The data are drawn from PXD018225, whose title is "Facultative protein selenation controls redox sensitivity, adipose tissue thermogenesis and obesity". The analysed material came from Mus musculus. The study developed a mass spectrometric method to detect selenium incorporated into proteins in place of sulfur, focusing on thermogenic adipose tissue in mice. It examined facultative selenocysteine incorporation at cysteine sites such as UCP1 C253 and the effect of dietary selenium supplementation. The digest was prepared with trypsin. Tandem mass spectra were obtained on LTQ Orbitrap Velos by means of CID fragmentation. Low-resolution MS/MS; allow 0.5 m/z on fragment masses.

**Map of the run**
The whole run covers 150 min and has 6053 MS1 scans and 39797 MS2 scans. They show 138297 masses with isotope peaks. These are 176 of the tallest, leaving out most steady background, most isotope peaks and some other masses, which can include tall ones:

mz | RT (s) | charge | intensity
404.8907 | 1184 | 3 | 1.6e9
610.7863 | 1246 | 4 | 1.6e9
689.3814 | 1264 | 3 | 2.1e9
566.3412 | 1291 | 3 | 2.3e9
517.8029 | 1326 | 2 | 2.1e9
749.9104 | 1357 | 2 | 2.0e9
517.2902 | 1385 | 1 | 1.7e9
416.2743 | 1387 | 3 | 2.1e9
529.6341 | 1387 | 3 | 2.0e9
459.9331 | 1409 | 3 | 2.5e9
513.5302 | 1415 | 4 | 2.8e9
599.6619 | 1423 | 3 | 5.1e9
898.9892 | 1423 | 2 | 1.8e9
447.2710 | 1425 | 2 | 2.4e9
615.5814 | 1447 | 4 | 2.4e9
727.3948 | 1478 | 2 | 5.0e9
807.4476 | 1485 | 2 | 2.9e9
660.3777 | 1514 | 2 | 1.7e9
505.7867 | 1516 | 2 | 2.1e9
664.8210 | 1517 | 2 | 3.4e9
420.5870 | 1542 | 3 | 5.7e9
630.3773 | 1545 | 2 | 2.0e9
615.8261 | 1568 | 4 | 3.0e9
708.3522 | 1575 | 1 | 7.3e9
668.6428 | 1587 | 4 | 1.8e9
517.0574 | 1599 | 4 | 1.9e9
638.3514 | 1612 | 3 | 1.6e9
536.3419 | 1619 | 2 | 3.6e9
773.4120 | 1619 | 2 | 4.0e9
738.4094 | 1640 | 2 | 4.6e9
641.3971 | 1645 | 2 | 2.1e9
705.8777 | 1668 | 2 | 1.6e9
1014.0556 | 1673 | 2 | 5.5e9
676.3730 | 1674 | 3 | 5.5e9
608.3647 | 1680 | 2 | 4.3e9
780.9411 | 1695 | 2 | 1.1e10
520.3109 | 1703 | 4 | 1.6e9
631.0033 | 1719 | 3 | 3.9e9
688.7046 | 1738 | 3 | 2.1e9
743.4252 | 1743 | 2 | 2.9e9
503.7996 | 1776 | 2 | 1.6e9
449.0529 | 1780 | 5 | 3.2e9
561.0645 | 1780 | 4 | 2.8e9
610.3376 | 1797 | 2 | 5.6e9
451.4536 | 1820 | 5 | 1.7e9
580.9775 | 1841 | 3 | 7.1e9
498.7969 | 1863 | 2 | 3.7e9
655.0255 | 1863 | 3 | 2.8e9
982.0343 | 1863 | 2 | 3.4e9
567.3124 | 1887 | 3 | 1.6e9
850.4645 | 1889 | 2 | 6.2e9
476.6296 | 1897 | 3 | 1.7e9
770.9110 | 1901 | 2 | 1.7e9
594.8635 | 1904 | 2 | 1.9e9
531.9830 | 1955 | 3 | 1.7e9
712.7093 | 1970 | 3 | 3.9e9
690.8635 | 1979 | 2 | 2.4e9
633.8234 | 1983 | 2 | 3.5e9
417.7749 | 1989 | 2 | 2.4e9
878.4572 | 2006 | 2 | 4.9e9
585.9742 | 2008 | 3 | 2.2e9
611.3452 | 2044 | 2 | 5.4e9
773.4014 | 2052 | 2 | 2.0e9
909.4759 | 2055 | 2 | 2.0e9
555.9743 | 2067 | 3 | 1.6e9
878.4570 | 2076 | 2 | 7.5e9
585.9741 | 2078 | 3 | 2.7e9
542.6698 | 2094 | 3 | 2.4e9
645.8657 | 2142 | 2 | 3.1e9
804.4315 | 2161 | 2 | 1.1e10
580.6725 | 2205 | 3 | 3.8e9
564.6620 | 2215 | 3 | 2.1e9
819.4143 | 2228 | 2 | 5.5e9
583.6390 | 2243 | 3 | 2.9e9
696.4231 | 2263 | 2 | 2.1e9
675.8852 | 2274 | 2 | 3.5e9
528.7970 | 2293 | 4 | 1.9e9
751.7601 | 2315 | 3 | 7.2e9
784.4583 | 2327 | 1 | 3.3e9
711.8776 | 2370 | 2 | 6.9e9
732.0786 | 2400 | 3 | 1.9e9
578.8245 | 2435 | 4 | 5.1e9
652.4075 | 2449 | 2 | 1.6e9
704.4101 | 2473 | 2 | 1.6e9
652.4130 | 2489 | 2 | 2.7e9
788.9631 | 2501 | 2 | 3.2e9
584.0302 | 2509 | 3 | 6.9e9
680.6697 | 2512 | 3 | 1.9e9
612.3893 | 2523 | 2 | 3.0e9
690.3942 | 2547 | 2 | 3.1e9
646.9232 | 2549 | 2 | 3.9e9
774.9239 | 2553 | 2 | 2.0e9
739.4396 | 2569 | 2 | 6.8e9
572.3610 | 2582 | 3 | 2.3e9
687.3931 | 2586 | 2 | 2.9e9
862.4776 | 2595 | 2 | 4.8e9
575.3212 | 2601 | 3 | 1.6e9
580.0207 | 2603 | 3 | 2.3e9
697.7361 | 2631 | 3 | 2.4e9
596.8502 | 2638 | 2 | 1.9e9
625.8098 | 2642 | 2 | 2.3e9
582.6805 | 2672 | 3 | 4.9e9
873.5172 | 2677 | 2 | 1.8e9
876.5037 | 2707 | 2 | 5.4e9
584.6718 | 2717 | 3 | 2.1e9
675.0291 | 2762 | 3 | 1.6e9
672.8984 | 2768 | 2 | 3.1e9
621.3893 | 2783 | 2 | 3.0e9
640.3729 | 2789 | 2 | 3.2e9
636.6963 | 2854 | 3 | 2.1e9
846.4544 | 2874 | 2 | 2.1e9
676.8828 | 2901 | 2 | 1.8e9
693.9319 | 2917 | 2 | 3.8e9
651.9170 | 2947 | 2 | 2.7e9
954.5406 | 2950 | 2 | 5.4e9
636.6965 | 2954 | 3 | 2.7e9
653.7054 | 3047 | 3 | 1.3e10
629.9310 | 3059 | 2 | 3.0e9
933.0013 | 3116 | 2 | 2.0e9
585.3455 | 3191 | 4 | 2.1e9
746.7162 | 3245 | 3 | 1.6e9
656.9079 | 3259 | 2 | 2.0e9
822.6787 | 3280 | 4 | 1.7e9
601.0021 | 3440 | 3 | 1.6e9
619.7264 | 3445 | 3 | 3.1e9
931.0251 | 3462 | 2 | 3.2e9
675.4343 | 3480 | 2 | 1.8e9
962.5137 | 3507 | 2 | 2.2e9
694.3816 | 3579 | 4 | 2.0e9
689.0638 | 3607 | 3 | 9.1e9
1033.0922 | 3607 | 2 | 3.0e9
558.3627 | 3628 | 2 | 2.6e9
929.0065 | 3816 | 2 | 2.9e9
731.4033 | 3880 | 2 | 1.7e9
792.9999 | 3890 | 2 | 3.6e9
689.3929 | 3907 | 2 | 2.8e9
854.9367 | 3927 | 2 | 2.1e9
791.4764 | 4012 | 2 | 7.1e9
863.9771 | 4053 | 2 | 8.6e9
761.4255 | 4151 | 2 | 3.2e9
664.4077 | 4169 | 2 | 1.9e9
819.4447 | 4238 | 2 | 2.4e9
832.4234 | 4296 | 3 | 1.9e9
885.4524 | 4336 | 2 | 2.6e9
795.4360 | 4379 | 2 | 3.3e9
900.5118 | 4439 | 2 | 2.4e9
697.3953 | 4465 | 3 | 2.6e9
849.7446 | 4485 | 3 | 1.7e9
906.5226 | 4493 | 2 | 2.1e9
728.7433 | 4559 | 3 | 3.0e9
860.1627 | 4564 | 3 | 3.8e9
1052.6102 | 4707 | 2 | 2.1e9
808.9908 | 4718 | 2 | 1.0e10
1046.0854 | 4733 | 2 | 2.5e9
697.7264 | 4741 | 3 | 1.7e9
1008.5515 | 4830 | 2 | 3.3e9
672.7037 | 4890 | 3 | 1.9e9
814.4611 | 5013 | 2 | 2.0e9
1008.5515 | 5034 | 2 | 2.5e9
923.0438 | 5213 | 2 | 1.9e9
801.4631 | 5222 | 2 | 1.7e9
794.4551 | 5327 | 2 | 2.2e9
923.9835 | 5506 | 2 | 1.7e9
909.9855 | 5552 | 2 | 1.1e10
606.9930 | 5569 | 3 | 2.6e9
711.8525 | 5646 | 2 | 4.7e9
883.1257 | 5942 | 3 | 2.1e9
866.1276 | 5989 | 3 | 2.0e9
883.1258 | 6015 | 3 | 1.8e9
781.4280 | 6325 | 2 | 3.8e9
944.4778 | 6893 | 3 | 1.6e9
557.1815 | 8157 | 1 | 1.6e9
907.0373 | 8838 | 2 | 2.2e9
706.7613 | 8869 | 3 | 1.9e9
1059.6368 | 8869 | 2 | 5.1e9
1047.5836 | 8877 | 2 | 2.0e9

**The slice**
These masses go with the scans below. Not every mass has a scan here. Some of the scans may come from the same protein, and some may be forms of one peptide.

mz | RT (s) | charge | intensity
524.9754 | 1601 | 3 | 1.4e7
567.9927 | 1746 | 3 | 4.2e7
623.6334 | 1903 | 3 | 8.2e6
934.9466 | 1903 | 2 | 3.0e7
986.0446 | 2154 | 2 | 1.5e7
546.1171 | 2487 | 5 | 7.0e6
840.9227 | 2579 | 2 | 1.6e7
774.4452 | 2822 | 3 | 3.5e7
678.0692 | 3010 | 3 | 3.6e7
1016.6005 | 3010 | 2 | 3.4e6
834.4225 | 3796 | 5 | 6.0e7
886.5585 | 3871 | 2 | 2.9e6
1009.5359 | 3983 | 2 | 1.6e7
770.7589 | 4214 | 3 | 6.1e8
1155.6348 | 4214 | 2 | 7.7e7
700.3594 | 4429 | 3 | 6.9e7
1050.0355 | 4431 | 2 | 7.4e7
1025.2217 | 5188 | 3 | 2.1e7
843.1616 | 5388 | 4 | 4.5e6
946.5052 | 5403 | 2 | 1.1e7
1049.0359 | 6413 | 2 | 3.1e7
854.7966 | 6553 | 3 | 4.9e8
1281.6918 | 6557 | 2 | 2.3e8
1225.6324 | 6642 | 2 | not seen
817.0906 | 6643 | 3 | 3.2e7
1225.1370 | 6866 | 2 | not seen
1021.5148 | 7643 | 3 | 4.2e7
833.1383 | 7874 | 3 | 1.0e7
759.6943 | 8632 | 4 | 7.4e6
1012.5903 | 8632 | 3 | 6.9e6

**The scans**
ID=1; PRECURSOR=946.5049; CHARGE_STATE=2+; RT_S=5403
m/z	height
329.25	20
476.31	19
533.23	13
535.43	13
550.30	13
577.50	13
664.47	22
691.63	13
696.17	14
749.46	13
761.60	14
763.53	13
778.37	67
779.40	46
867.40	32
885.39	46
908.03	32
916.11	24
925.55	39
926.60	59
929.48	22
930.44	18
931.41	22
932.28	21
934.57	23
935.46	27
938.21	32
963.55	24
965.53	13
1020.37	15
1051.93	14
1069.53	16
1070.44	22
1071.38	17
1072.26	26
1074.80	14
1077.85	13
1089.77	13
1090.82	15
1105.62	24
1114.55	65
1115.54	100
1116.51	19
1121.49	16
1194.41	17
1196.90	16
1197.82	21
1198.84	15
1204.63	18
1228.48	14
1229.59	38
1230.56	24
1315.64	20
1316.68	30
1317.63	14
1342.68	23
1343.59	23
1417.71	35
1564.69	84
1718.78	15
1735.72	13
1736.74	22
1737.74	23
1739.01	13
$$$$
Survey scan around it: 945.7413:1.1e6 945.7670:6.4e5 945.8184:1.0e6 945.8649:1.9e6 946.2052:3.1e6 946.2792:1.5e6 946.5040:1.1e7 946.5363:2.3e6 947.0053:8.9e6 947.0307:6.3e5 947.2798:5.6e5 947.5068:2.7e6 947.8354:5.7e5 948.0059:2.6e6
Explained peaks:
m/z 329.25: b1
m/z 476.31: b2
m/z 533.23: y3-NH3
m/z 550.30: y3
m/z 664.47: b4
m/z 778.37: b5
m/z 930.44: y7
m/z 1114.55: y9
m/z 1228.48: y10
m/z 1229.59: b10
m/z 1230.56: b10 M+1
m/z 1315.64: y11
m/z 1342.68: b11
m/z 1343.59: b11 M+1
Suggested sequence: [TMT6plex]-VFTSNPSPAVLC[Nethylmaleimide]FR
Reliability: near certain
Other candidates: -
From: F-BAR domain only protein 2 (Fcho2, Q3UQN2)

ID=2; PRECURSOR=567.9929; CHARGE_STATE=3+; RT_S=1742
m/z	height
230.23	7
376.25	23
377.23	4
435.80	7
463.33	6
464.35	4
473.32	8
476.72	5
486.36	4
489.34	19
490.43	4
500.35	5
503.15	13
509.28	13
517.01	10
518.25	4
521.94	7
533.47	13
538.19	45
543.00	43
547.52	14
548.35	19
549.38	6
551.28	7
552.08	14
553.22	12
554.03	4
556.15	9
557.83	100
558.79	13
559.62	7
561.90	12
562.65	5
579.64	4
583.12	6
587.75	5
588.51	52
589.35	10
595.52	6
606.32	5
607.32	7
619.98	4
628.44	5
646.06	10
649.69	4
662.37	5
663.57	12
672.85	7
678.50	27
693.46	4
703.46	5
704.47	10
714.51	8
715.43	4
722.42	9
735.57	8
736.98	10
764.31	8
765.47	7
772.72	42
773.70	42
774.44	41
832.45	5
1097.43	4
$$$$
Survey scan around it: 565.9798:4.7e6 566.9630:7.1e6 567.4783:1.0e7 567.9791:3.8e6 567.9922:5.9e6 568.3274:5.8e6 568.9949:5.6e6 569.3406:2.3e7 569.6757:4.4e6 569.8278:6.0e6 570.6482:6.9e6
Explained peaks:
m/z 376.25: y1
m/z 435.80: b5^2
m/z 489.34: y2
m/z 490.43: y2 M+1
m/z 500.35: b6^2
m/z 551.28: b3
m/z 557.83: b7^2
m/z 588.51: y3
m/z 589.35: y3 M+1
m/z 607.32: b8^2
m/z 619.98: y8^2
m/z 663.57: y9^2
m/z 703.46: y4
m/z 714.51: b4
m/z 715.43: b4 M+1
m/z 832.45: y5
Suggested sequence: [TMT6plex]-FSSYREDVLK[TMT6plex]
Reliability: near certain
Other candidates: -
From: Inositol 1,4,5-trisphosphate-gated calcium channel ITPR2 (Itpr2, Q9Z329)

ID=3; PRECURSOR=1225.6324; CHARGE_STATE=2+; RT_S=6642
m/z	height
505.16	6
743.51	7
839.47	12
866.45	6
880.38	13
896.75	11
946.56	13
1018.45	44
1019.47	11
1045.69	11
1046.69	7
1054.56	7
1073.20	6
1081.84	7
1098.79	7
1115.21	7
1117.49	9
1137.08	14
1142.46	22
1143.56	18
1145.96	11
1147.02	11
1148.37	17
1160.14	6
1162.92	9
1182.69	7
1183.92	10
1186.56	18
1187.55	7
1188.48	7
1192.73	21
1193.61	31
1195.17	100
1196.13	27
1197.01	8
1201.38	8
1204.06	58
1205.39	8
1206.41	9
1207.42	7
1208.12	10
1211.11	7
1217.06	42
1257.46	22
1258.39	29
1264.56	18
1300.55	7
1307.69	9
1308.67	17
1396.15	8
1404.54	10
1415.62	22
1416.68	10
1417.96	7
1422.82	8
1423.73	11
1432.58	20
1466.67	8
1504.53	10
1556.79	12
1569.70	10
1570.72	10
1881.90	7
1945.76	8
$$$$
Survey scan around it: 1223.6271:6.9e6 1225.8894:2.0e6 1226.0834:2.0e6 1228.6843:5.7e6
Explained peaks:
m/z 505.16: y2
m/z 880.38: b5
m/z 946.56: y6
m/z 1045.69: y7
m/z 1046.69: y7 M+1
m/z 1142.46: b7
m/z 1143.56: b7 M+1
m/z 1192.73: y8
m/z 1217.06: precursor-NH3^2
m/z 1257.46: b8
m/z 1307.69: y9
m/z 1404.54: b9
m/z 1422.82: y10
m/z 1569.70: y11
m/z 1570.72: y11 M+1
Suggested sequence: [TMT6plex]-EVGC[Nethylmaleimide]HFDDFVTNLIEK[TMT6plex] as its M+1 isotope
Reliability: near certain
Other candidates: -
From: Sterol O-acyltransferase 1 (Soat1, Q61263)

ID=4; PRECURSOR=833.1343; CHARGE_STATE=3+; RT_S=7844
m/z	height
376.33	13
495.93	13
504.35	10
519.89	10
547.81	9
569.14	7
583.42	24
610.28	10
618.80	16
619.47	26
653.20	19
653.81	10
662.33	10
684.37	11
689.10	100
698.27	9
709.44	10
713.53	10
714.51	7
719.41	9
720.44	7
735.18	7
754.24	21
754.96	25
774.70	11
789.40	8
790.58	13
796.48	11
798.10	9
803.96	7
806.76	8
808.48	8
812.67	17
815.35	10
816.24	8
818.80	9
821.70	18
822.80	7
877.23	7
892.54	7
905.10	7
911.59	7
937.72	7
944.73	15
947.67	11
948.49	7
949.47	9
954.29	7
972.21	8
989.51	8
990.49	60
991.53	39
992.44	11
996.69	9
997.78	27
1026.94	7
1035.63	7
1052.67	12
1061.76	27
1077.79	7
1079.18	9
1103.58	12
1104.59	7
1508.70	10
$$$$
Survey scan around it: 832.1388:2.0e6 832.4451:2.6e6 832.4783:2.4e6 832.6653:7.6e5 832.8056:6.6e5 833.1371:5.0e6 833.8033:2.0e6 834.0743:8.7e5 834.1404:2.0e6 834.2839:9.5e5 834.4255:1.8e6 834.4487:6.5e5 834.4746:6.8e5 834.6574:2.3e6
Explained peaks:
m/z 376.33: y1
m/z 504.35: y3
m/z 569.14: b10^2
m/z 713.53: b5
m/z 719.41: y5
m/z 949.47: y16^2
m/z 997.78: b17^2
m/z 1052.67: b19-H2O^2
m/z 1061.76: b19^2
Suggested sequence: [TMT6plex]-ISLGLPVGAVIN[Deamidated]C[Nethylmaleimide]ADNTGAK[TMT6plex]
Reliability: long shot
Other candidates: [TMT6plex]-ISLGLPVGAVINC[Nethylmaleimide]ADN[Deamidated]TGAK[TMT6plex] (long shot)
Same sequence; the site is what is uncertain.
From: Large ribosomal subunit protein uL14 (Rpl23, P62830), if the peptide is right

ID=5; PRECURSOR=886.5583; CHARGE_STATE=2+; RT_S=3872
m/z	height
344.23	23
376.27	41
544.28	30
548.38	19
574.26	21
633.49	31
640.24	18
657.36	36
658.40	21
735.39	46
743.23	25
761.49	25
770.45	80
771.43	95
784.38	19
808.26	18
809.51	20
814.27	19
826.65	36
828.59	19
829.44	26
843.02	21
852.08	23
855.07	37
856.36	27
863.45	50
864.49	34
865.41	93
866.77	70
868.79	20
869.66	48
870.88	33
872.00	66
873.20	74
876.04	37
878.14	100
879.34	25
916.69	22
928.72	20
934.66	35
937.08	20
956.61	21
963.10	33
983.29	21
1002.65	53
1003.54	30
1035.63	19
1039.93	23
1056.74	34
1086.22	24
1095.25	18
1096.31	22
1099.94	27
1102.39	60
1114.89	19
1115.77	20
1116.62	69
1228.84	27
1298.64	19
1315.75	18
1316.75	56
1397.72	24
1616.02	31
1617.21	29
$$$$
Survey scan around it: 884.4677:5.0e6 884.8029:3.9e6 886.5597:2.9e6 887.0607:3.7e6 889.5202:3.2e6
Explained peaks:
m/z 344.23: b1
m/z 376.27: y1
m/z 544.28: b3
m/z 633.49: y4
m/z 640.24: b4-NH3
m/z 657.36: b4
m/z 761.49: y5
m/z 770.45: b5
m/z 1002.65: y7
m/z 1003.54: y7 M+1
m/z 1115.77: y8
m/z 1228.84: y9
m/z 1315.75: y10
Suggested sequence: [TMT6plex]-NISLLIQQGTVK[TMT6plex]
Reliability: near certain
Other candidates: -
From: Lysosomal-trafficking regulator (Lyst, P97412)

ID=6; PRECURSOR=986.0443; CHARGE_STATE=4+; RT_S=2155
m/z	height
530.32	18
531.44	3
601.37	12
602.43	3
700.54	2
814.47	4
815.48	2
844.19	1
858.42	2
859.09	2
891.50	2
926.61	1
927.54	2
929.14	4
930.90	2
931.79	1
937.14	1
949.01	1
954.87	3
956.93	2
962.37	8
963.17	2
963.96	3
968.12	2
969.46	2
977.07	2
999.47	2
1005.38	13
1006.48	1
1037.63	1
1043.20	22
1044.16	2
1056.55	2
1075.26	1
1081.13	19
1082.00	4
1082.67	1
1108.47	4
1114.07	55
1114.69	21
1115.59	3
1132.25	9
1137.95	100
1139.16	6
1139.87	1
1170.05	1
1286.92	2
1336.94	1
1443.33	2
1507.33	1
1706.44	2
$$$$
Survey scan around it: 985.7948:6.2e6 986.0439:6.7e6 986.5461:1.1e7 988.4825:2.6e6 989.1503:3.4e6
Explained peaks:
m/z 530.32: y3
m/z 531.44: y3 M+1
m/z 601.37: y4
m/z 602.43: y4 M+1
m/z 927.54: y7
m/z 956.93: b10^2
m/z 962.37: b20^3
m/z 963.96: y17^2
m/z 1005.38: b21^3 or y18-H2O^2
m/z 1043.20: b22^3
m/z 1056.55: y8
m/z 1081.13: b23^3
m/z 1114.07: b24^3
m/z 1137.95: b25^3
Suggested sequence: [TMT6plex]-K[TMT6plex]NHK[TMT6plex]EEMSQLTGQNSGDVNVEINVAPGK[TMT6plex] as its M+1 isotope
Reliability: very likely
Other candidates: -
From: Keratin, type I cytoskeletal 9 (KRT9, P35527, Homo sapiens) (or a close relative), a common contaminant

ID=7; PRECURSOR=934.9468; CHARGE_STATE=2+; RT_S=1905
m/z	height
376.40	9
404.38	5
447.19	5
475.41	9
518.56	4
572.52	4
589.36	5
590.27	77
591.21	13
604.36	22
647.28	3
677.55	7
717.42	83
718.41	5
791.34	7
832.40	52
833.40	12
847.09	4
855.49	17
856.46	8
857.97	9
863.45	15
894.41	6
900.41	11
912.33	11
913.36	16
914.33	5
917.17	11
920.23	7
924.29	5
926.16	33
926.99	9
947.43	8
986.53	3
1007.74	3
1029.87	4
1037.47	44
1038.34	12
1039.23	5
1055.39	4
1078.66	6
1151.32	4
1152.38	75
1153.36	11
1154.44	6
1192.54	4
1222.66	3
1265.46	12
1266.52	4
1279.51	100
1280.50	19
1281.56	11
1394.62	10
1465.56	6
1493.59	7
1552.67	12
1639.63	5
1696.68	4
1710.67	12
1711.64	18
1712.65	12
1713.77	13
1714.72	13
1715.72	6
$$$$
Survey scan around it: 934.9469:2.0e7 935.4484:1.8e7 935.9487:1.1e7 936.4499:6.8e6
Explained peaks:
m/z 376.40: y1
m/z 404.38: b2
m/z 447.19: a3
m/z 475.41: b3
m/z 590.27: b4
m/z 591.21: b4 M+1
m/z 604.36: y2
m/z 717.42: y3
m/z 718.41: y3 M+1
m/z 791.34: b6
m/z 832.40: y4
m/z 833.40: y4 M+1
m/z 894.41: a7
m/z 926.16: precursor-H2O^2
m/z 947.43: y5
m/z 1037.47: b8
m/z 1038.34: b8 M+1
m/z 1152.38: b9
m/z 1153.36: b9 M+1
m/z 1192.54: y7
m/z 1265.46: b10
m/z 1266.52: b10 M+1
m/z 1279.51: y8
m/z 1280.50: y8 M+1
m/z 1394.62: y9
m/z 1493.59: b11
m/z 1552.67: y11
Suggested sequence: [TMT6plex]-SSADSNMDDIC[Nethylmaleimide]K[TMT6plex]
Reliability: near certain
Other candidates: -
From: WASH complex subunit 5 (Washc5, Q8C2E7)

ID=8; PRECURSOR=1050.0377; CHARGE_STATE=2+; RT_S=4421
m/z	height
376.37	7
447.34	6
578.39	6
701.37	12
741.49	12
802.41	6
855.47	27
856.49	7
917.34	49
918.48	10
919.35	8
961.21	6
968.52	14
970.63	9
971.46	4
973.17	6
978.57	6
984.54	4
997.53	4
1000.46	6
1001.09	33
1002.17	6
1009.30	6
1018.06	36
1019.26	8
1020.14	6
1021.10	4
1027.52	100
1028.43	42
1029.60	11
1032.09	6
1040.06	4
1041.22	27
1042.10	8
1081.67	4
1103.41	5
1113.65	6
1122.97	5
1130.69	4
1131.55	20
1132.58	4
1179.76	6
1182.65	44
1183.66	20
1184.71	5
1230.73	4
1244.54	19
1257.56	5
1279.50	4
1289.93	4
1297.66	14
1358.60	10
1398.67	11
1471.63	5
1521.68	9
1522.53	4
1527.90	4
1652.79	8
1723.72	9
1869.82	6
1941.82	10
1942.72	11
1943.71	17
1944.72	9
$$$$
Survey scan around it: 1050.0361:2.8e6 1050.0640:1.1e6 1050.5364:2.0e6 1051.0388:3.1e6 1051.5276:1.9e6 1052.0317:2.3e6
Explained peaks:
m/z 376.37: y1
m/z 447.34: y2
m/z 578.39: y3
m/z 701.37: b3
m/z 741.49: y4
m/z 802.41: b4
m/z 855.47: y5
m/z 856.49: y5 M+1
m/z 917.34: b5
m/z 918.48: b5 M+1
m/z 968.52: y6
m/z 1000.46: b6-H2O
m/z 1041.22: precursor-H2O^2
m/z 1081.67: y7
m/z 1103.41: a7
m/z 1131.55: b7
m/z 1132.58: b7 M+1
m/z 1182.65: y8
m/z 1183.66: y8 M+1
m/z 1244.54: b8
m/z 1297.66: y9
m/z 1358.60: b9
m/z 1398.67: y10
m/z 1521.68: b10
m/z 1522.53: b10 M+1
m/z 1527.90: y11
m/z 1652.79: b11
m/z 1723.72: b12
Suggested sequence: [TMT6plex]-NC[Nethylmaleimide]ETDTLINYMAK[TMT6plex]
Reliability: near certain
Other candidates: -
From: SEC24 homolog C, COPII coat complex component (Sec24c, G3X972)

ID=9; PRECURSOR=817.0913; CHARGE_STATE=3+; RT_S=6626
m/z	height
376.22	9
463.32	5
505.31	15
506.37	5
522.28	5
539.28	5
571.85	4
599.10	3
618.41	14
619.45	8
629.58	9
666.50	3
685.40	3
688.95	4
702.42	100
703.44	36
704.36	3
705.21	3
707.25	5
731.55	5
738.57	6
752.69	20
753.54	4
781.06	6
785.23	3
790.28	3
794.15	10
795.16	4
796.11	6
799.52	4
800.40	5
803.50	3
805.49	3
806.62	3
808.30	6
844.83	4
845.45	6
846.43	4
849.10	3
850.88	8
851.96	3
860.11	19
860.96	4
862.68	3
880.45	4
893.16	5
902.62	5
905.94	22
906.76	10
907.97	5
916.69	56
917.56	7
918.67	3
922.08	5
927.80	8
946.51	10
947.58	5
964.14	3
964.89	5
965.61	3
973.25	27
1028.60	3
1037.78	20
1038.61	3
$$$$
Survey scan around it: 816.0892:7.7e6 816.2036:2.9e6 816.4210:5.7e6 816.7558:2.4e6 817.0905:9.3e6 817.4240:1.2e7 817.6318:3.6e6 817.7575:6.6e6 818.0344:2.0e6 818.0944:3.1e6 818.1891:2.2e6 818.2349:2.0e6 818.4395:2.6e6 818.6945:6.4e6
Explained peaks:
m/z 376.22: y1
m/z 505.31: y2
m/z 506.37: y2 M+1
m/z 618.41: y3
m/z 629.58: b8^2
m/z 702.42: b9^2
m/z 752.69: b10^2
m/z 845.45: y5
m/z 846.43: y5 M+1
m/z 860.11: b12^2
m/z 880.45: b5
m/z 916.69: b13^2
m/z 946.51: y6
m/z 947.58: y6 M+1
m/z 973.25: b14^2
m/z 1037.78: b15^2
Suggested sequence: [TMT6plex]-EVGC[Nethylmaleimide]HFDDFVTNLIEK[TMT6plex]
Reliability: near certain
Other candidates: -
From: Sterol O-acyltransferase 1 (Soat1, Q61263)

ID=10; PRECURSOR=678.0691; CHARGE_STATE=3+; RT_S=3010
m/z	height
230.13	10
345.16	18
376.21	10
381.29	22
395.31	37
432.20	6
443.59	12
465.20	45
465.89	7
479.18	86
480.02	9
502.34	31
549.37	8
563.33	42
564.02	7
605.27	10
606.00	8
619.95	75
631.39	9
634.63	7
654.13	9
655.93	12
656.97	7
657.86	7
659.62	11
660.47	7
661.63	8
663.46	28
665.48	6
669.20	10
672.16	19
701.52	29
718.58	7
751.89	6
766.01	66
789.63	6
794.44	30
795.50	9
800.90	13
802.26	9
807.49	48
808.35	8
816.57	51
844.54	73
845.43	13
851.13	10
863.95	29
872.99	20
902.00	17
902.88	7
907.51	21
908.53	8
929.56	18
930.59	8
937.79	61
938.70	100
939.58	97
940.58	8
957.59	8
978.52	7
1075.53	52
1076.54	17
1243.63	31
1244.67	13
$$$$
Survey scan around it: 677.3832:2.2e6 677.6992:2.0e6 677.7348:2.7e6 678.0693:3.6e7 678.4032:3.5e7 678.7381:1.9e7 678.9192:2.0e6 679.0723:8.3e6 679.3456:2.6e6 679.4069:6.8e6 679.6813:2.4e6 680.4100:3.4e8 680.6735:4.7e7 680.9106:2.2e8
Explained peaks:
m/z 345.16: b1
m/z 395.31: b3^2
m/z 432.20: b2
m/z 479.18: b5^2
m/z 502.34: y4
m/z 563.33: b7^2
m/z 619.95: b8^2
m/z 631.39: y5
m/z 672.16: precursor-H2O^3
m/z 701.52: b9^2
m/z 766.01: b10^2
m/z 789.63: b3
m/z 794.44: y6
m/z 795.50: y6 M+1
m/z 800.90: y12^2
m/z 807.49: b11-H2O^2
m/z 816.57: b11^2
m/z 844.54: y13^2
m/z 863.95: b12-H2O^2
m/z 872.99: b12^2
m/z 907.51: y7
m/z 908.53: y7 M+1
m/z 929.56: b13^2 or a5
m/z 957.59: b5
m/z 978.52: y8
m/z 1075.53: y9
m/z 1076.54: y9 M+1
m/z 1243.63: y11
m/z 1244.67: y11 M+1
Suggested sequence: [TMT6plex]-DSK[TMT6plex]PAPAIYETLIR
Reliability: near certain
Other candidates: -
From: 2'-5'-oligoadenylate synthase-like protein 2 (Oasl2, Q9Z2F2)

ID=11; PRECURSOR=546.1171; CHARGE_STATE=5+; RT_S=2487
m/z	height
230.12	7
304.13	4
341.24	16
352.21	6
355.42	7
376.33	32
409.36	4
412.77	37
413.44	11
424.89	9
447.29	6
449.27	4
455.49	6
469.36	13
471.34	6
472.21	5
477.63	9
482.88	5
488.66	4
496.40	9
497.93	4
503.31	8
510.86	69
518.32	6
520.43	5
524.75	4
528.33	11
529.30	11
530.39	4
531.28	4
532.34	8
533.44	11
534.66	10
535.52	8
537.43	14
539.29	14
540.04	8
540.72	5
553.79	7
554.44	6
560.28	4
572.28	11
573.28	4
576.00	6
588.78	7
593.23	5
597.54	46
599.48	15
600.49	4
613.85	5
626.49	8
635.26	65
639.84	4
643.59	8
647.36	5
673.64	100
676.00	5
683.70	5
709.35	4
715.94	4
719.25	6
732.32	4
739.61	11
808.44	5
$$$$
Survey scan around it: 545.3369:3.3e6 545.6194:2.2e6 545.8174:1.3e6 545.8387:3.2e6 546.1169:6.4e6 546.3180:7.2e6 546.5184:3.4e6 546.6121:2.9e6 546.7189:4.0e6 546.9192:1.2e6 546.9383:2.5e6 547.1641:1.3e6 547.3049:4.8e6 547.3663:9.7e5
Explained peaks:
m/z 376.33: y1
m/z 412.77: b5^2
m/z 424.89: y3^2
m/z 469.36: b6^2
m/z 471.34: b2
m/z 510.86: y9^3
m/z 572.28: b3
m/z 573.28: b3 M+1
m/z 597.54: y11^3
m/z 599.48: b8^2
m/z 635.26: y12^3
m/z 673.64: y13^3
m/z 709.35: b4
m/z 715.94: y8^2
Suggested sequence: [TMT6plex]-LQTHDIMEVPTRLDK[TMT6plex]DK[TMT6plex]
Reliability: near certain
Other candidates: -
From: WASH complex subunit 5 (Washc5, Q8C2E7)

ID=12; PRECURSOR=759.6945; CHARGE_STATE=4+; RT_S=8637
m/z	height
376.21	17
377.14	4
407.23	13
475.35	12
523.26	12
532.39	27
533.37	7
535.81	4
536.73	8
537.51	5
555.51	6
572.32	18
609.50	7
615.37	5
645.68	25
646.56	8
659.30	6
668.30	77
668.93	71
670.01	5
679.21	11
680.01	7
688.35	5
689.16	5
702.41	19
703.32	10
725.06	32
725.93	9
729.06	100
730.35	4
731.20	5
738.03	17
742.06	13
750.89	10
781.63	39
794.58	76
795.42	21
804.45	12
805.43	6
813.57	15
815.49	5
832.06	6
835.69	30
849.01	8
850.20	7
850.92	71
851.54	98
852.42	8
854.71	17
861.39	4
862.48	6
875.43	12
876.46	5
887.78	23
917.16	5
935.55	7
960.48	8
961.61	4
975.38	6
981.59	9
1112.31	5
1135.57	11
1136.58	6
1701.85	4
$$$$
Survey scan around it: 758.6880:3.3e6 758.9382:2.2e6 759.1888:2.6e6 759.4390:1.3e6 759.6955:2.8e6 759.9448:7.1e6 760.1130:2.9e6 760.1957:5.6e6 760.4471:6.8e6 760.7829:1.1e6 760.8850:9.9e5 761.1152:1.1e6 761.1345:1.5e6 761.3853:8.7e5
Explained peaks:
m/z 376.21: y1
m/z 377.14: y1 M+1
m/z 407.23: y6^2
m/z 475.35: y2
m/z 532.39: y3
m/z 533.37: y3 M+1
m/z 555.51: y9^2
m/z 668.30: y11^2
m/z 688.35: b11^2
m/z 725.06: y12^2
m/z 729.06: b12-H2O^2
m/z 738.03: b12^2
m/z 781.63: y13^2
m/z 794.58: b13^2
m/z 813.57: y6
m/z 850.92: b14^2
m/z 981.59: y8
m/z 1112.31: b19^2
Suggested sequence: [TMT6plex]-TVPVFESVEASVLLPEQPAPALGVK[TMT6plex]
Reliability: very likely
Other candidates: -
From: Transducin beta-like protein 3 (Tbl3, Q8C4J7)

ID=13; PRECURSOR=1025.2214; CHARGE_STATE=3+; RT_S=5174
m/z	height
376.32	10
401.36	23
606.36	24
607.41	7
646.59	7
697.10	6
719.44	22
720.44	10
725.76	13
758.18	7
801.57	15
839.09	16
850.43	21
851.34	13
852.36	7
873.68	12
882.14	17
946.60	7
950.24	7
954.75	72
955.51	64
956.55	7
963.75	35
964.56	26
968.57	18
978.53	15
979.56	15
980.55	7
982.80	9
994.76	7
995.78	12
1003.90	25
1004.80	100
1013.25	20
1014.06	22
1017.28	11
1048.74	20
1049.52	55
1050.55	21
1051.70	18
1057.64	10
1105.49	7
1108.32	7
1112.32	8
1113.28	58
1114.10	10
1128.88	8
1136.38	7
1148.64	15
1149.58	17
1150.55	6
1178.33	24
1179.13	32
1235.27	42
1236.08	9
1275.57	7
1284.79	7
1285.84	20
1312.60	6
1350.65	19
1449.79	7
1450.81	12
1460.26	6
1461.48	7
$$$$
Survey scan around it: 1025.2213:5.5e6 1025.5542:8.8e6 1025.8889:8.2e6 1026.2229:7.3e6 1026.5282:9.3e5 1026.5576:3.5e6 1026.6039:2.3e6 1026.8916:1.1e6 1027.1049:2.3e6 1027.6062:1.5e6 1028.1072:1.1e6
Explained peaks:
m/z 376.32: y1
m/z 401.36: b3^2
m/z 606.36: y3
m/z 607.41: y3 M+1
m/z 646.59: b7^2
m/z 697.10: b8^2
m/z 719.44: y4
m/z 720.44: y4 M+1
m/z 725.76: b9^2
m/z 801.57: b3
m/z 850.43: y5
m/z 851.34: y5 M+1
m/z 882.14: b12^2
m/z 954.75: b13-H2O^2
m/z 963.75: b13^2
m/z 978.53: y6
m/z 1003.90: b14-H2O^2
m/z 1013.25: b14^2
m/z 1048.74: b15^2
m/z 1049.52: y7
m/z 1050.55: y7 M+1
m/z 1148.64: y8
m/z 1178.33: b17^2
m/z 1449.79: b9
Suggested sequence: [TMT6plex]-VK[TMT6plex]DPTEYTGPESYVAQMITEK[TMT6plex]
Reliability: near certain
Other candidates: -
From: Inositol 1,4,5-trisphosphate-gated calcium channel ITPR2 (Itpr2, Q9Z329)

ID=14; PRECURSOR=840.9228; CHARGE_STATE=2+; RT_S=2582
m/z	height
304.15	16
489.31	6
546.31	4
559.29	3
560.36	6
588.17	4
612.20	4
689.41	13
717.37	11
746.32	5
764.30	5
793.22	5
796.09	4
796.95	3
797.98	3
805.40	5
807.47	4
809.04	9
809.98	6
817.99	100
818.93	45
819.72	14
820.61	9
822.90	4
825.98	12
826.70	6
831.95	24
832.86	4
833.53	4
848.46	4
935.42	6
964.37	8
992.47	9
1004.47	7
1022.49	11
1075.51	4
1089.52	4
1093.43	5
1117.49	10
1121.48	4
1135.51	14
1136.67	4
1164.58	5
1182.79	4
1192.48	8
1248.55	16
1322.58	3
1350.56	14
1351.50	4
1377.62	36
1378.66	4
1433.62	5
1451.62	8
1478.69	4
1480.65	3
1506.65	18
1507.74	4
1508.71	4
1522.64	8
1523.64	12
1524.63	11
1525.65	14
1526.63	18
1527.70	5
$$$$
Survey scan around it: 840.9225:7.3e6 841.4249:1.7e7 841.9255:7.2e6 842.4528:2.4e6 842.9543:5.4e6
Explained peaks:
m/z 304.15: y2
m/z 489.31: a3
m/z 546.31: y4
m/z 560.36: a4
m/z 588.17: b4
m/z 689.41: a5
m/z 717.37: b5
m/z 746.32: y6
m/z 831.95: precursor-H2O^2
m/z 833.53: y7
m/z 848.46: b6
m/z 935.42: b7
m/z 964.37: y8
m/z 1004.47: b8-H2O
m/z 1022.49: b8
m/z 1075.51: y9-H2O
m/z 1093.43: y9
m/z 1117.49: b9-H2O
m/z 1135.51: b9
m/z 1136.67: b9 M+1
m/z 1164.58: y10
m/z 1248.55: b10
m/z 1350.56: y12
m/z 1351.50: y12 M+1
m/z 1377.62: b11
m/z 1378.66: b11 M+1
m/z 1478.69: a12
m/z 1506.65: b12
m/z 1507.74: b12 M+1
Suggested sequence: [TMT6plex]-TGT[Formyl]AEMSSILEER
Reliability: long shot
Other candidates: [TMT6plex]-TGTAEMS[Formyl]SILEER (long shot); [TMT6plex]-T[Formyl]GTAEMSSILEER (long shot)
Same sequence; the site is what is uncertain.
From: ATP synthase F(1) complex subunit alpha, mitochondrial (Atp5f1a, Q03265), if the peptide is right

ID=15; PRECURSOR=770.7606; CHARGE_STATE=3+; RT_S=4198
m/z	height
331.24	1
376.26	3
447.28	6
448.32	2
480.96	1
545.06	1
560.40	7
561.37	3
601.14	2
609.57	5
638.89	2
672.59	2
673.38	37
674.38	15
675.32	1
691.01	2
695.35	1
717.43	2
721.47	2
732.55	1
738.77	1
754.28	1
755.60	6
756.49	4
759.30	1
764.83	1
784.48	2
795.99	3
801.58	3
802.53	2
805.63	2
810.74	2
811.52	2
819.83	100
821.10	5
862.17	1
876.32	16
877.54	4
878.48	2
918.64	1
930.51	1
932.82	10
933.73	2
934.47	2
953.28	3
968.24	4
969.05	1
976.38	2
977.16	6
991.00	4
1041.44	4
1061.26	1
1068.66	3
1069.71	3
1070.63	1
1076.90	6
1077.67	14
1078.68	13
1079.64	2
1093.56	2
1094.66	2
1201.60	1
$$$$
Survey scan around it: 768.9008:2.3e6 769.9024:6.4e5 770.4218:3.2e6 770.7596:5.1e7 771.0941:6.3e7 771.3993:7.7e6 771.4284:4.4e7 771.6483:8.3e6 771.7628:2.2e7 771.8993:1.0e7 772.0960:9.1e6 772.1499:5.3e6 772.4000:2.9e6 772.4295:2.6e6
Explained peaks:
m/z 376.26: y1
m/z 447.28: y2
m/z 448.32: y2 M+1
m/z 560.40: y3
m/z 561.37: y3 M+1
m/z 673.38: b4 or y4
m/z 755.60: b10^2
m/z 801.58: y5
m/z 802.53: y5 M+1
m/z 819.83: y11^2 or b11^2
m/z 876.32: b12^2
m/z 932.82: b13^2
m/z 991.00: y14^2
m/z 1093.56: y7
m/z 1094.66: y7 M+1
Suggested sequence: [TMT6plex]-TLNDMRQEYEQLIAK[TMT6plex]
Reliability: near certain
Other candidates: -
From: Keratin, type I cytoskeletal 9 (KRT9, P35527, Homo sapiens) (or a close relative), a common contaminant

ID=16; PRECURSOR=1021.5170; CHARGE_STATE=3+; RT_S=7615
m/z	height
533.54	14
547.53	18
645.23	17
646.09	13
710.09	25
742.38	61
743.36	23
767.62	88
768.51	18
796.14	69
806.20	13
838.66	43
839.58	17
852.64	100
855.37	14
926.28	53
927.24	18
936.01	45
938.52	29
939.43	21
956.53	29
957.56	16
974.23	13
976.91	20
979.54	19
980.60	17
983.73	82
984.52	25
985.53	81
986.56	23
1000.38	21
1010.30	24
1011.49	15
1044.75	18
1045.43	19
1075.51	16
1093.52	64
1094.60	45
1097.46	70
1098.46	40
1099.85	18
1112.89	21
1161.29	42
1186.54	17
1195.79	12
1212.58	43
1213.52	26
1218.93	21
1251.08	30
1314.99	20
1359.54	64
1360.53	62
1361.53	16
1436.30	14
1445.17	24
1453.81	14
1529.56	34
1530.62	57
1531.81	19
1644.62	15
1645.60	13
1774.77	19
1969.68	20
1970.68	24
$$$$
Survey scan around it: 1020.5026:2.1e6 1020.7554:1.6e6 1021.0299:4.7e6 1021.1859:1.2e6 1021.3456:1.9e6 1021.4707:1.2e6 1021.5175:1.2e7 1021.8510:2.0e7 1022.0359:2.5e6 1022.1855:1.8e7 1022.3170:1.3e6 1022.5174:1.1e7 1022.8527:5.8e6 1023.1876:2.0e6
Explained peaks:
m/z 547.53: b7^2
m/z 645.23: b9^2
m/z 710.09: b10^2
m/z 742.38: b4
m/z 743.36: b4 M+1
m/z 767.62: b11^2
m/z 796.14: b12^2
m/z 852.64: b13^2
m/z 855.37: b5
m/z 926.28: b14^2
m/z 938.52: b6-H2O
m/z 939.43: b6-H2O M+1
m/z 956.53: b6
m/z 957.56: b6 M+1
m/z 976.91: y17-NH3^2 or y17-H2O^2
m/z 983.73: b15^2
m/z 985.53: y17^2
m/z 1010.30: y8
m/z 1011.49: y8 M+1
m/z 1045.43: y18-NH3^2 or y18-H2O^2
m/z 1075.51: b7-H2O
m/z 1093.52: b7
m/z 1094.60: b7 M+1
m/z 1097.46: y9
m/z 1098.46: y9 M+1
m/z 1112.89: b18^2
m/z 1161.29: y20^2
m/z 1186.54: b19^2
m/z 1212.58: y10
m/z 1213.52: y10 M+1
m/z 1218.93: y21^2
m/z 1251.08: b20^2
m/z 1314.99: b21^2
m/z 1359.54: y11
m/z 1360.53: y11 M+1
m/z 1445.17: b23^2
m/z 1529.56: y13
m/z 1644.62: y14
m/z 1645.60: y14 M+1
Suggested sequence: [TMT6plex]-FHLDLTHPVEDGIFDSGNFEQFLR
Reliability: near certain
Other candidates: -
From: Ribosomal protein eL22-like 1 (Rpl22l1, Q9D7S7)

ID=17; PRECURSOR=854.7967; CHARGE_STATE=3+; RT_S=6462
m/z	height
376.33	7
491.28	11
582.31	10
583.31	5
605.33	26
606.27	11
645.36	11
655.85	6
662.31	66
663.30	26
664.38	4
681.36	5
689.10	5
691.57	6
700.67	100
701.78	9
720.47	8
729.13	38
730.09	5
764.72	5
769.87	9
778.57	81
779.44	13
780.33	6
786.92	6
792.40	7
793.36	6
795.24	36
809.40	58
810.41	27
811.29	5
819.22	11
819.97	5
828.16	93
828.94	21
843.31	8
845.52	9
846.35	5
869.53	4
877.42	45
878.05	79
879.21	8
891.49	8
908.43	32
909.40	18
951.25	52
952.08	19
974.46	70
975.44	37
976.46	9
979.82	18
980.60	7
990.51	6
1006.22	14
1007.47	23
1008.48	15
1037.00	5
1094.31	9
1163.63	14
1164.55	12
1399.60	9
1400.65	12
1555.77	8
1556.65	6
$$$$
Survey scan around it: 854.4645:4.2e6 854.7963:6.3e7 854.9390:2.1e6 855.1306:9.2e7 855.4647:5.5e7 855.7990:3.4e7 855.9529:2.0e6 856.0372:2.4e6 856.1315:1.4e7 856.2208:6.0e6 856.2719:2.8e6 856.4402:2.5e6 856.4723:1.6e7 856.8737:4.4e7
Explained peaks:
m/z 376.33: y1
m/z 491.28: y2
m/z 582.31: y9^2
m/z 605.33: y3
m/z 606.27: y3 M+1
m/z 645.36: y4-NH3
m/z 662.31: y4
m/z 663.30: y4 M+1
m/z 689.10: y11^2
m/z 700.67: b11^2
m/z 729.13: b12^2
m/z 769.87: b13-H2O^2 or b13-NH3^2
m/z 778.57: b13^2
m/z 792.40: y5-NH3
m/z 795.24: y13^2
m/z 809.40: y5
m/z 810.41: y5 M+1
m/z 828.16: b14^2
m/z 845.52: b6
m/z 846.35: b6 M+1
m/z 877.42: b15^2
m/z 891.49: y6-NH3
m/z 908.43: y6
m/z 909.40: y6 M+1
m/z 951.25: b16^2
m/z 974.46: b7
m/z 975.44: b7 M+1
m/z 979.82: b17^2
m/z 990.51: y7-NH3
m/z 1007.47: y7
m/z 1008.48: y7 M+1
m/z 1037.00: b18^2
m/z 1094.31: b19^2
m/z 1163.63: y9
m/z 1164.55: y9 M+1
m/z 1399.60: b11
m/z 1555.77: b13
m/z 1556.65: b13 M+1
Suggested sequence: [TMT6plex]-GMSLNLEPDNVGVVVFGNDK[TMT6plex]
Reliability: near certain
Other candidates: -
From: ATP synthase F(1) complex subunit alpha, mitochondrial (Atp5f1a, Q03265)

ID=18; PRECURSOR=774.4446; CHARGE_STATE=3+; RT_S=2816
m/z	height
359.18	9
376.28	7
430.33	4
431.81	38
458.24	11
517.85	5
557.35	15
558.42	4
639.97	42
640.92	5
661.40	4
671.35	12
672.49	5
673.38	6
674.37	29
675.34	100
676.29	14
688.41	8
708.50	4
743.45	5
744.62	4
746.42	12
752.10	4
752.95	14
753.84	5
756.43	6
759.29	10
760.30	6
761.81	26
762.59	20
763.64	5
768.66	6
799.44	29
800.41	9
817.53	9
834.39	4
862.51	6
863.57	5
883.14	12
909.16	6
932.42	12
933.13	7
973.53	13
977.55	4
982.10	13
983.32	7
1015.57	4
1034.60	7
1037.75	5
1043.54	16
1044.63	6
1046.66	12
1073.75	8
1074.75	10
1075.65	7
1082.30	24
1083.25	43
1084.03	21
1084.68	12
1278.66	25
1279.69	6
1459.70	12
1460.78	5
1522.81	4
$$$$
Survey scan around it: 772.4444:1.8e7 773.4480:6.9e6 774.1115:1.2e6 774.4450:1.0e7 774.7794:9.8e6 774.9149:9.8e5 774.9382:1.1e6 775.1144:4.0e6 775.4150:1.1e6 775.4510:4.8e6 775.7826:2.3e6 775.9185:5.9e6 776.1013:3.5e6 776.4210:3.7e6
Explained peaks:
m/z 359.18: b1
m/z 376.28: y1
m/z 430.33: a2
m/z 431.81: y3^2
m/z 458.24: b2
m/z 517.85: y5^2
m/z 557.35: b3
m/z 558.42: b3 M+1
m/z 639.97: y7^2
m/z 671.35: b4
m/z 672.49: b4 M+1
m/z 752.95: y9-H2O^2
m/z 761.81: y9^2
m/z 799.44: b5
m/z 800.41: b5 M+1
m/z 862.51: y3
m/z 883.14: y11^2
m/z 909.16: b12^2
m/z 932.42: y12^2
m/z 977.55: y4
m/z 982.10: y13^2
m/z 1034.60: y5
m/z 1043.54: b7
m/z 1044.63: b7 M+1
m/z 1278.66: y7
m/z 1279.69: y7 M+1
m/z 1459.70: b11
m/z 1460.78: b11 M+1
m/z 1522.81: y9
Suggested sequence: [TMT6plex]-EVVNQPFPFGDK[TMT6plex]EK[TMT6plex]
Reliability: near certain
Other candidates: -
From: Inositol 1,4,5-trisphosphate-gated calcium channel ITPR2 (Itpr2, Q9Z329)

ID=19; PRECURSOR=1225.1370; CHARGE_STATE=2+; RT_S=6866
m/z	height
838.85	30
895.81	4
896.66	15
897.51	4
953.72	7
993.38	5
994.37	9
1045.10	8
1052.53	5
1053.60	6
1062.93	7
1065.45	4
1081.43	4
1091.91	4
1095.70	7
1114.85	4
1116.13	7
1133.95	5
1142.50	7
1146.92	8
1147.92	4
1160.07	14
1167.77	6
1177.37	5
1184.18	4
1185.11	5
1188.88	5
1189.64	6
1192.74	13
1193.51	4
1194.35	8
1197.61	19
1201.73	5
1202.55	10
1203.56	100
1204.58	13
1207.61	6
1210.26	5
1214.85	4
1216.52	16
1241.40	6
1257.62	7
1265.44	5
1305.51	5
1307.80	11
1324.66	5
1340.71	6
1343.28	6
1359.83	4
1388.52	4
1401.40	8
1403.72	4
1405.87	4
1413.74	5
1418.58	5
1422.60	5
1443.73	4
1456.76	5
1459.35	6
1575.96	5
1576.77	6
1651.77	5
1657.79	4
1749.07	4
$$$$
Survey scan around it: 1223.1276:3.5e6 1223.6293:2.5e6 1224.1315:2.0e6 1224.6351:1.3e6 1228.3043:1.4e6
Explained peaks:
m/z 1142.50: b7
m/z 1192.74: y8
m/z 1257.62: b8
m/z 1307.80: y9
m/z 1405.87: y10-NH3
Suggested sequence: [TMT6plex]-EVGC[Nethylmaleimide]HFDDFVTNLIEK[TMT6plex]
Reliability: toss-up
Other candidates: -
From: Sterol O-acyltransferase 1 (Soat1, Q61263), if the peptide is right

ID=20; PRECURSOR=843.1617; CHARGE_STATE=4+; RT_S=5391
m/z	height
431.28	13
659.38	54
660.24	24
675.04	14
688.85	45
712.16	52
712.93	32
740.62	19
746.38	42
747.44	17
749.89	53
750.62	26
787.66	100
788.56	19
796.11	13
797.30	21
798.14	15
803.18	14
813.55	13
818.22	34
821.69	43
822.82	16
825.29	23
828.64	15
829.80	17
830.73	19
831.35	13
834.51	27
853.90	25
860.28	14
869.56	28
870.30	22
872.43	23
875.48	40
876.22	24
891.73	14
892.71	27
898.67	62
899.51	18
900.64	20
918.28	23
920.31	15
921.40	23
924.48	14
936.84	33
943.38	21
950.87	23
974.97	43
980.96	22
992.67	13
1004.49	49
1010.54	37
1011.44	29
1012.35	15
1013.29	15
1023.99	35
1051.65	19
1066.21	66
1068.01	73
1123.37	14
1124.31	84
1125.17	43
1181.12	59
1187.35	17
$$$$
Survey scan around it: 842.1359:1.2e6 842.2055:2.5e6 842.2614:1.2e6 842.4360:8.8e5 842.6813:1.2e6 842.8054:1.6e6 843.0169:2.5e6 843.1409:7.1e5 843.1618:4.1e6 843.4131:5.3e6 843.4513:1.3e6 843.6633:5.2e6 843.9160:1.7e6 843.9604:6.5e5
Explained peaks:
m/z 431.28: y4
m/z 659.38: y5
m/z 660.24: y5 M+1
m/z 712.16: b16^3
m/z 746.38: y6
m/z 747.44: y6 M+1
m/z 749.89: b17^3
m/z 787.66: b18^3
m/z 853.90: b13^2
m/z 918.28: b14^2
m/z 980.96: y16^2 or b22^3
m/z 1004.49: b23^3
m/z 1010.54: y8
m/z 1011.44: y8 M+1
m/z 1068.01: b16^2
m/z 1124.31: b17^2
Suggested sequence: [TMT6plex]-HDDRLNEENGALLQC[Nethylmaleimide]ALLYTSC[Nethylmaleimide]AGQR
Reliability: near certain
Other candidates: -
From: SEC24 homolog C, COPII coat complex component (Sec24c, G3X972)

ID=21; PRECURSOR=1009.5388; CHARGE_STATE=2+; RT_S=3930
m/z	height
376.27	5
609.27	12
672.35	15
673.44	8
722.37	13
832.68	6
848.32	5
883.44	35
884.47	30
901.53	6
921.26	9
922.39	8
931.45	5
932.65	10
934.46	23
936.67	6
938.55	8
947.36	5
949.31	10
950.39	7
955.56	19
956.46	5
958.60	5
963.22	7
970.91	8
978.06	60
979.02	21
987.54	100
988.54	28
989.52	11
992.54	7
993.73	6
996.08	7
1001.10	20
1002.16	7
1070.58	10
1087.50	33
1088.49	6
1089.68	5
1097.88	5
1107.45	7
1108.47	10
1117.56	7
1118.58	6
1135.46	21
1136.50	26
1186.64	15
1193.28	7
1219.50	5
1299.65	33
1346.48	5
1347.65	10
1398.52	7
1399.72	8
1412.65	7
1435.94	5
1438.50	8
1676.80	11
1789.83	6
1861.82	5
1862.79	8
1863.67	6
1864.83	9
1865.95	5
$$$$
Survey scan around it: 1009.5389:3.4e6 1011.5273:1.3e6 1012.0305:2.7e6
Explained peaks:
m/z 376.27: y1
m/z 672.35: y4
m/z 673.44: y4 M+1
m/z 848.32: b4
m/z 883.44: y6
m/z 921.26: a5
m/z 931.45: b5-H2O
m/z 949.31: b5
m/z 950.39: b5 M+1
m/z 1107.45: a6
m/z 1117.56: b6-H2O
m/z 1135.46: b6
m/z 1346.48: b8
m/z 1398.52: y9
Suggested sequence: [TMT6plex]-IYNC[Nethylmaleimide]TWPNPAQK[TMT6plex]
Reliability: very likely
Other candidates: -
From: Inositol 1,4,5-trisphosphate-gated calcium channel ITPR2 (Itpr2, Q9Z329)

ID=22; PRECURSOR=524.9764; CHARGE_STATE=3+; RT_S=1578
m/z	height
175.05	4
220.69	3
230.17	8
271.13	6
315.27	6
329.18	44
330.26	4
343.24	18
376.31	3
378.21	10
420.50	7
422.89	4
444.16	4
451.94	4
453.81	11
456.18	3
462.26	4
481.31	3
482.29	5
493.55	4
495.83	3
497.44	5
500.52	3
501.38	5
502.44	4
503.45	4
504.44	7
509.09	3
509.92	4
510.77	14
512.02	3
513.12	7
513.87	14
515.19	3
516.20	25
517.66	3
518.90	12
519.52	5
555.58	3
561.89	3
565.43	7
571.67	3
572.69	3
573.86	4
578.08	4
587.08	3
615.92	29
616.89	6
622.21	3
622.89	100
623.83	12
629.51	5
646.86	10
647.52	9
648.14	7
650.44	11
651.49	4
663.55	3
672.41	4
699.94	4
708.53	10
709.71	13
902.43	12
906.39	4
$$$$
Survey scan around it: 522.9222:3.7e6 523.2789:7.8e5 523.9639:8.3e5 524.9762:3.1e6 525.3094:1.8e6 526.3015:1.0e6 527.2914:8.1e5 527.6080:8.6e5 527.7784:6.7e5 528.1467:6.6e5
Explained peaks:
m/z 175.05: y1
m/z 315.27: a1
m/z 329.18: y3
m/z 343.24: b1
m/z 444.16: y4
m/z 462.26: y8^2
m/z 518.90: y9^2
m/z 565.43: b8^2
m/z 615.92: y11^2
m/z 622.89: b9^2
m/z 650.44: b4
m/z 699.94: b11^2
Suggested sequence: [TMT6plex]-LPPLPPREDGPR
Reliability: near certain
Other candidates: -
From: Protein CREG1 (Creg1, O88668)

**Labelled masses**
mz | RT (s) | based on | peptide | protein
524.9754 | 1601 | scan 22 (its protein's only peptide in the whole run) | [TMT6plex]-LPPLPPREDGPR | Creg1 (rests on one peptide)
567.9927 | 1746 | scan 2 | [TMT6plex]-FSSYREDVLK[TMT6plex] | Itpr2
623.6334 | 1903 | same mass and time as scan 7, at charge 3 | [TMT6plex]-SSADSNMDDIC[Nethylmaleimide]K[TMT6plex] | Washc5
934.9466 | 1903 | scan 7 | [TMT6plex]-SSADSNMDDIC[Nethylmaleimide]K[TMT6plex] | Washc5
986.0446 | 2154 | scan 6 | [TMT6plex]-K[TMT6plex]NHK[TMT6plex]EEMSQLTGQNSGDVNVEINVAPGK[TMT6plex] as its M+1 isotope | KRT9 of Homo sapiens (or a close relative), a contaminant
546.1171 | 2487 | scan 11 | [TMT6plex]-LQTHDIMEVPTRLDK[TMT6plex]DK[TMT6plex] | Washc5
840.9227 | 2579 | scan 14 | [TMT6plex]-TGT[Formyl]AEMSSILEER (only a guess) | Atp5f1a, if the peptide is right
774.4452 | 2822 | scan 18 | [TMT6plex]-EVVNQPFPFGDK[TMT6plex]EK[TMT6plex] | Itpr2
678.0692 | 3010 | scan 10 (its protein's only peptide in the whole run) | [TMT6plex]-DSK[TMT6plex]PAPAIYETLIR | Oasl2 (rests on one peptide)
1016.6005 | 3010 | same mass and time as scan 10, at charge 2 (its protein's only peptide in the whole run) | [TMT6plex]-DSK[TMT6plex]PAPAIYETLIR | Oasl2 (rests on one peptide)
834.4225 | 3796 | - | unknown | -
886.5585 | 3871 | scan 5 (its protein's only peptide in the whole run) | [TMT6plex]-NISLLIQQGTVK[TMT6plex] | Lyst (rests on one peptide)
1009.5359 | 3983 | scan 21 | [TMT6plex]-IYNC[Nethylmaleimide]TWPNPAQK[TMT6plex] | Itpr2
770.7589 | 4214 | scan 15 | [TMT6plex]-TLNDMRQEYEQLIAK[TMT6plex] | KRT9 of Homo sapiens (or a close relative), a contaminant
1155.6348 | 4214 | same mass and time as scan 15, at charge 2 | [TMT6plex]-TLNDMRQEYEQLIAK[TMT6plex] | KRT9 of Homo sapiens (or a close relative), a contaminant
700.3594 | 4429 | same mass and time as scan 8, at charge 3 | [TMT6plex]-NC[Nethylmaleimide]ETDTLINYMAK[TMT6plex] | Sec24c
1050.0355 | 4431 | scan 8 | [TMT6plex]-NC[Nethylmaleimide]ETDTLINYMAK[TMT6plex] | Sec24c
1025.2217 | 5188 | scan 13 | [TMT6plex]-VK[TMT6plex]DPTEYTGPESYVAQMITEK[TMT6plex] | Itpr2
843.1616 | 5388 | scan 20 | [TMT6plex]-HDDRLNEENGALLQC[Nethylmaleimide]ALLYTSC[Nethylmaleimide]AGQR | Sec24c
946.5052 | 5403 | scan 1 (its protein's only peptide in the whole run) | [TMT6plex]-VFTSNPSPAVLC[Nethylmaleimide]FR | Fcho2 (rests on one peptide)
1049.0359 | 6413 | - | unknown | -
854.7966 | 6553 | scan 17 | [TMT6plex]-GMSLNLEPDNVGVVVFGNDK[TMT6plex] | Atp5f1a
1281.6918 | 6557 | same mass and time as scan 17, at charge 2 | [TMT6plex]-GMSLNLEPDNVGVVVFGNDK[TMT6plex] | Atp5f1a
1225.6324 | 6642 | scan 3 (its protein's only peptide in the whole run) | [TMT6plex]-EVGC[Nethylmaleimide]HFDDFVTNLIEK[TMT6plex] as its M+1 isotope | Soat1 (rests on one peptide)
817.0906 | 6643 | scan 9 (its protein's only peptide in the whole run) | [TMT6plex]-EVGC[Nethylmaleimide]HFDDFVTNLIEK[TMT6plex] | Soat1 (rests on one peptide)
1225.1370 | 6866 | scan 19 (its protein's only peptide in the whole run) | [TMT6plex]-EVGC[Nethylmaleimide]HFDDFVTNLIEK[TMT6plex] (uncertain) | Soat1, if the peptide is right (rests on one peptide)
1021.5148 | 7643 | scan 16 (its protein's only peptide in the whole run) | [TMT6plex]-FHLDLTHPVEDGIFDSGNFEQFLR | Rpl22l1 (rests on one peptide)
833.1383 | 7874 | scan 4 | [TMT6plex]-ISLGLPVGAVIN[Deamidated]C[Nethylmaleimide]ADNTGAK[TMT6plex] (only a guess) | Rpl23, if the peptide is right
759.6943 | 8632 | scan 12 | [TMT6plex]-TVPVFESVEASVLLPEQPAPALGVK[TMT6plex] | Tbl3
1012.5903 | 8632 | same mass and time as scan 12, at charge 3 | [TMT6plex]-TVPVFESVEASVLLPEQPAPALGVK[TMT6plex] | Tbl3

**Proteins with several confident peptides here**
- Scans 2, 13, 18 and 21: 4 peptides of Inositol 1,4,5-trisphosphate-gated calcium channel ITPR2 (Itpr2, Q9Z329). These scans cover residues 226-235, 844-857, 1519-1530 and 2601-2621 of its 2701 residues.
- Scans 6 and 15: 2 peptides of Keratin, type I cytoskeletal 9 (KRT9, P35527, Homo sapiens), a common contaminant. These scans cover residues 290-317 and 322-336 of its 623 residues.
- Scans 7 and 11: 2 peptides of WASH complex subunit 5 (Washc5, Q8C2E7). These scans cover residues 177-188 and 644-660 of its 1159 residues.
- Scans 8 and 20: 2 peptides of SEC24 homolog C, COPII coat complex component (Sec24c, G3X972). These scans cover residues 797-822 and 843-855 of its 1096 residues.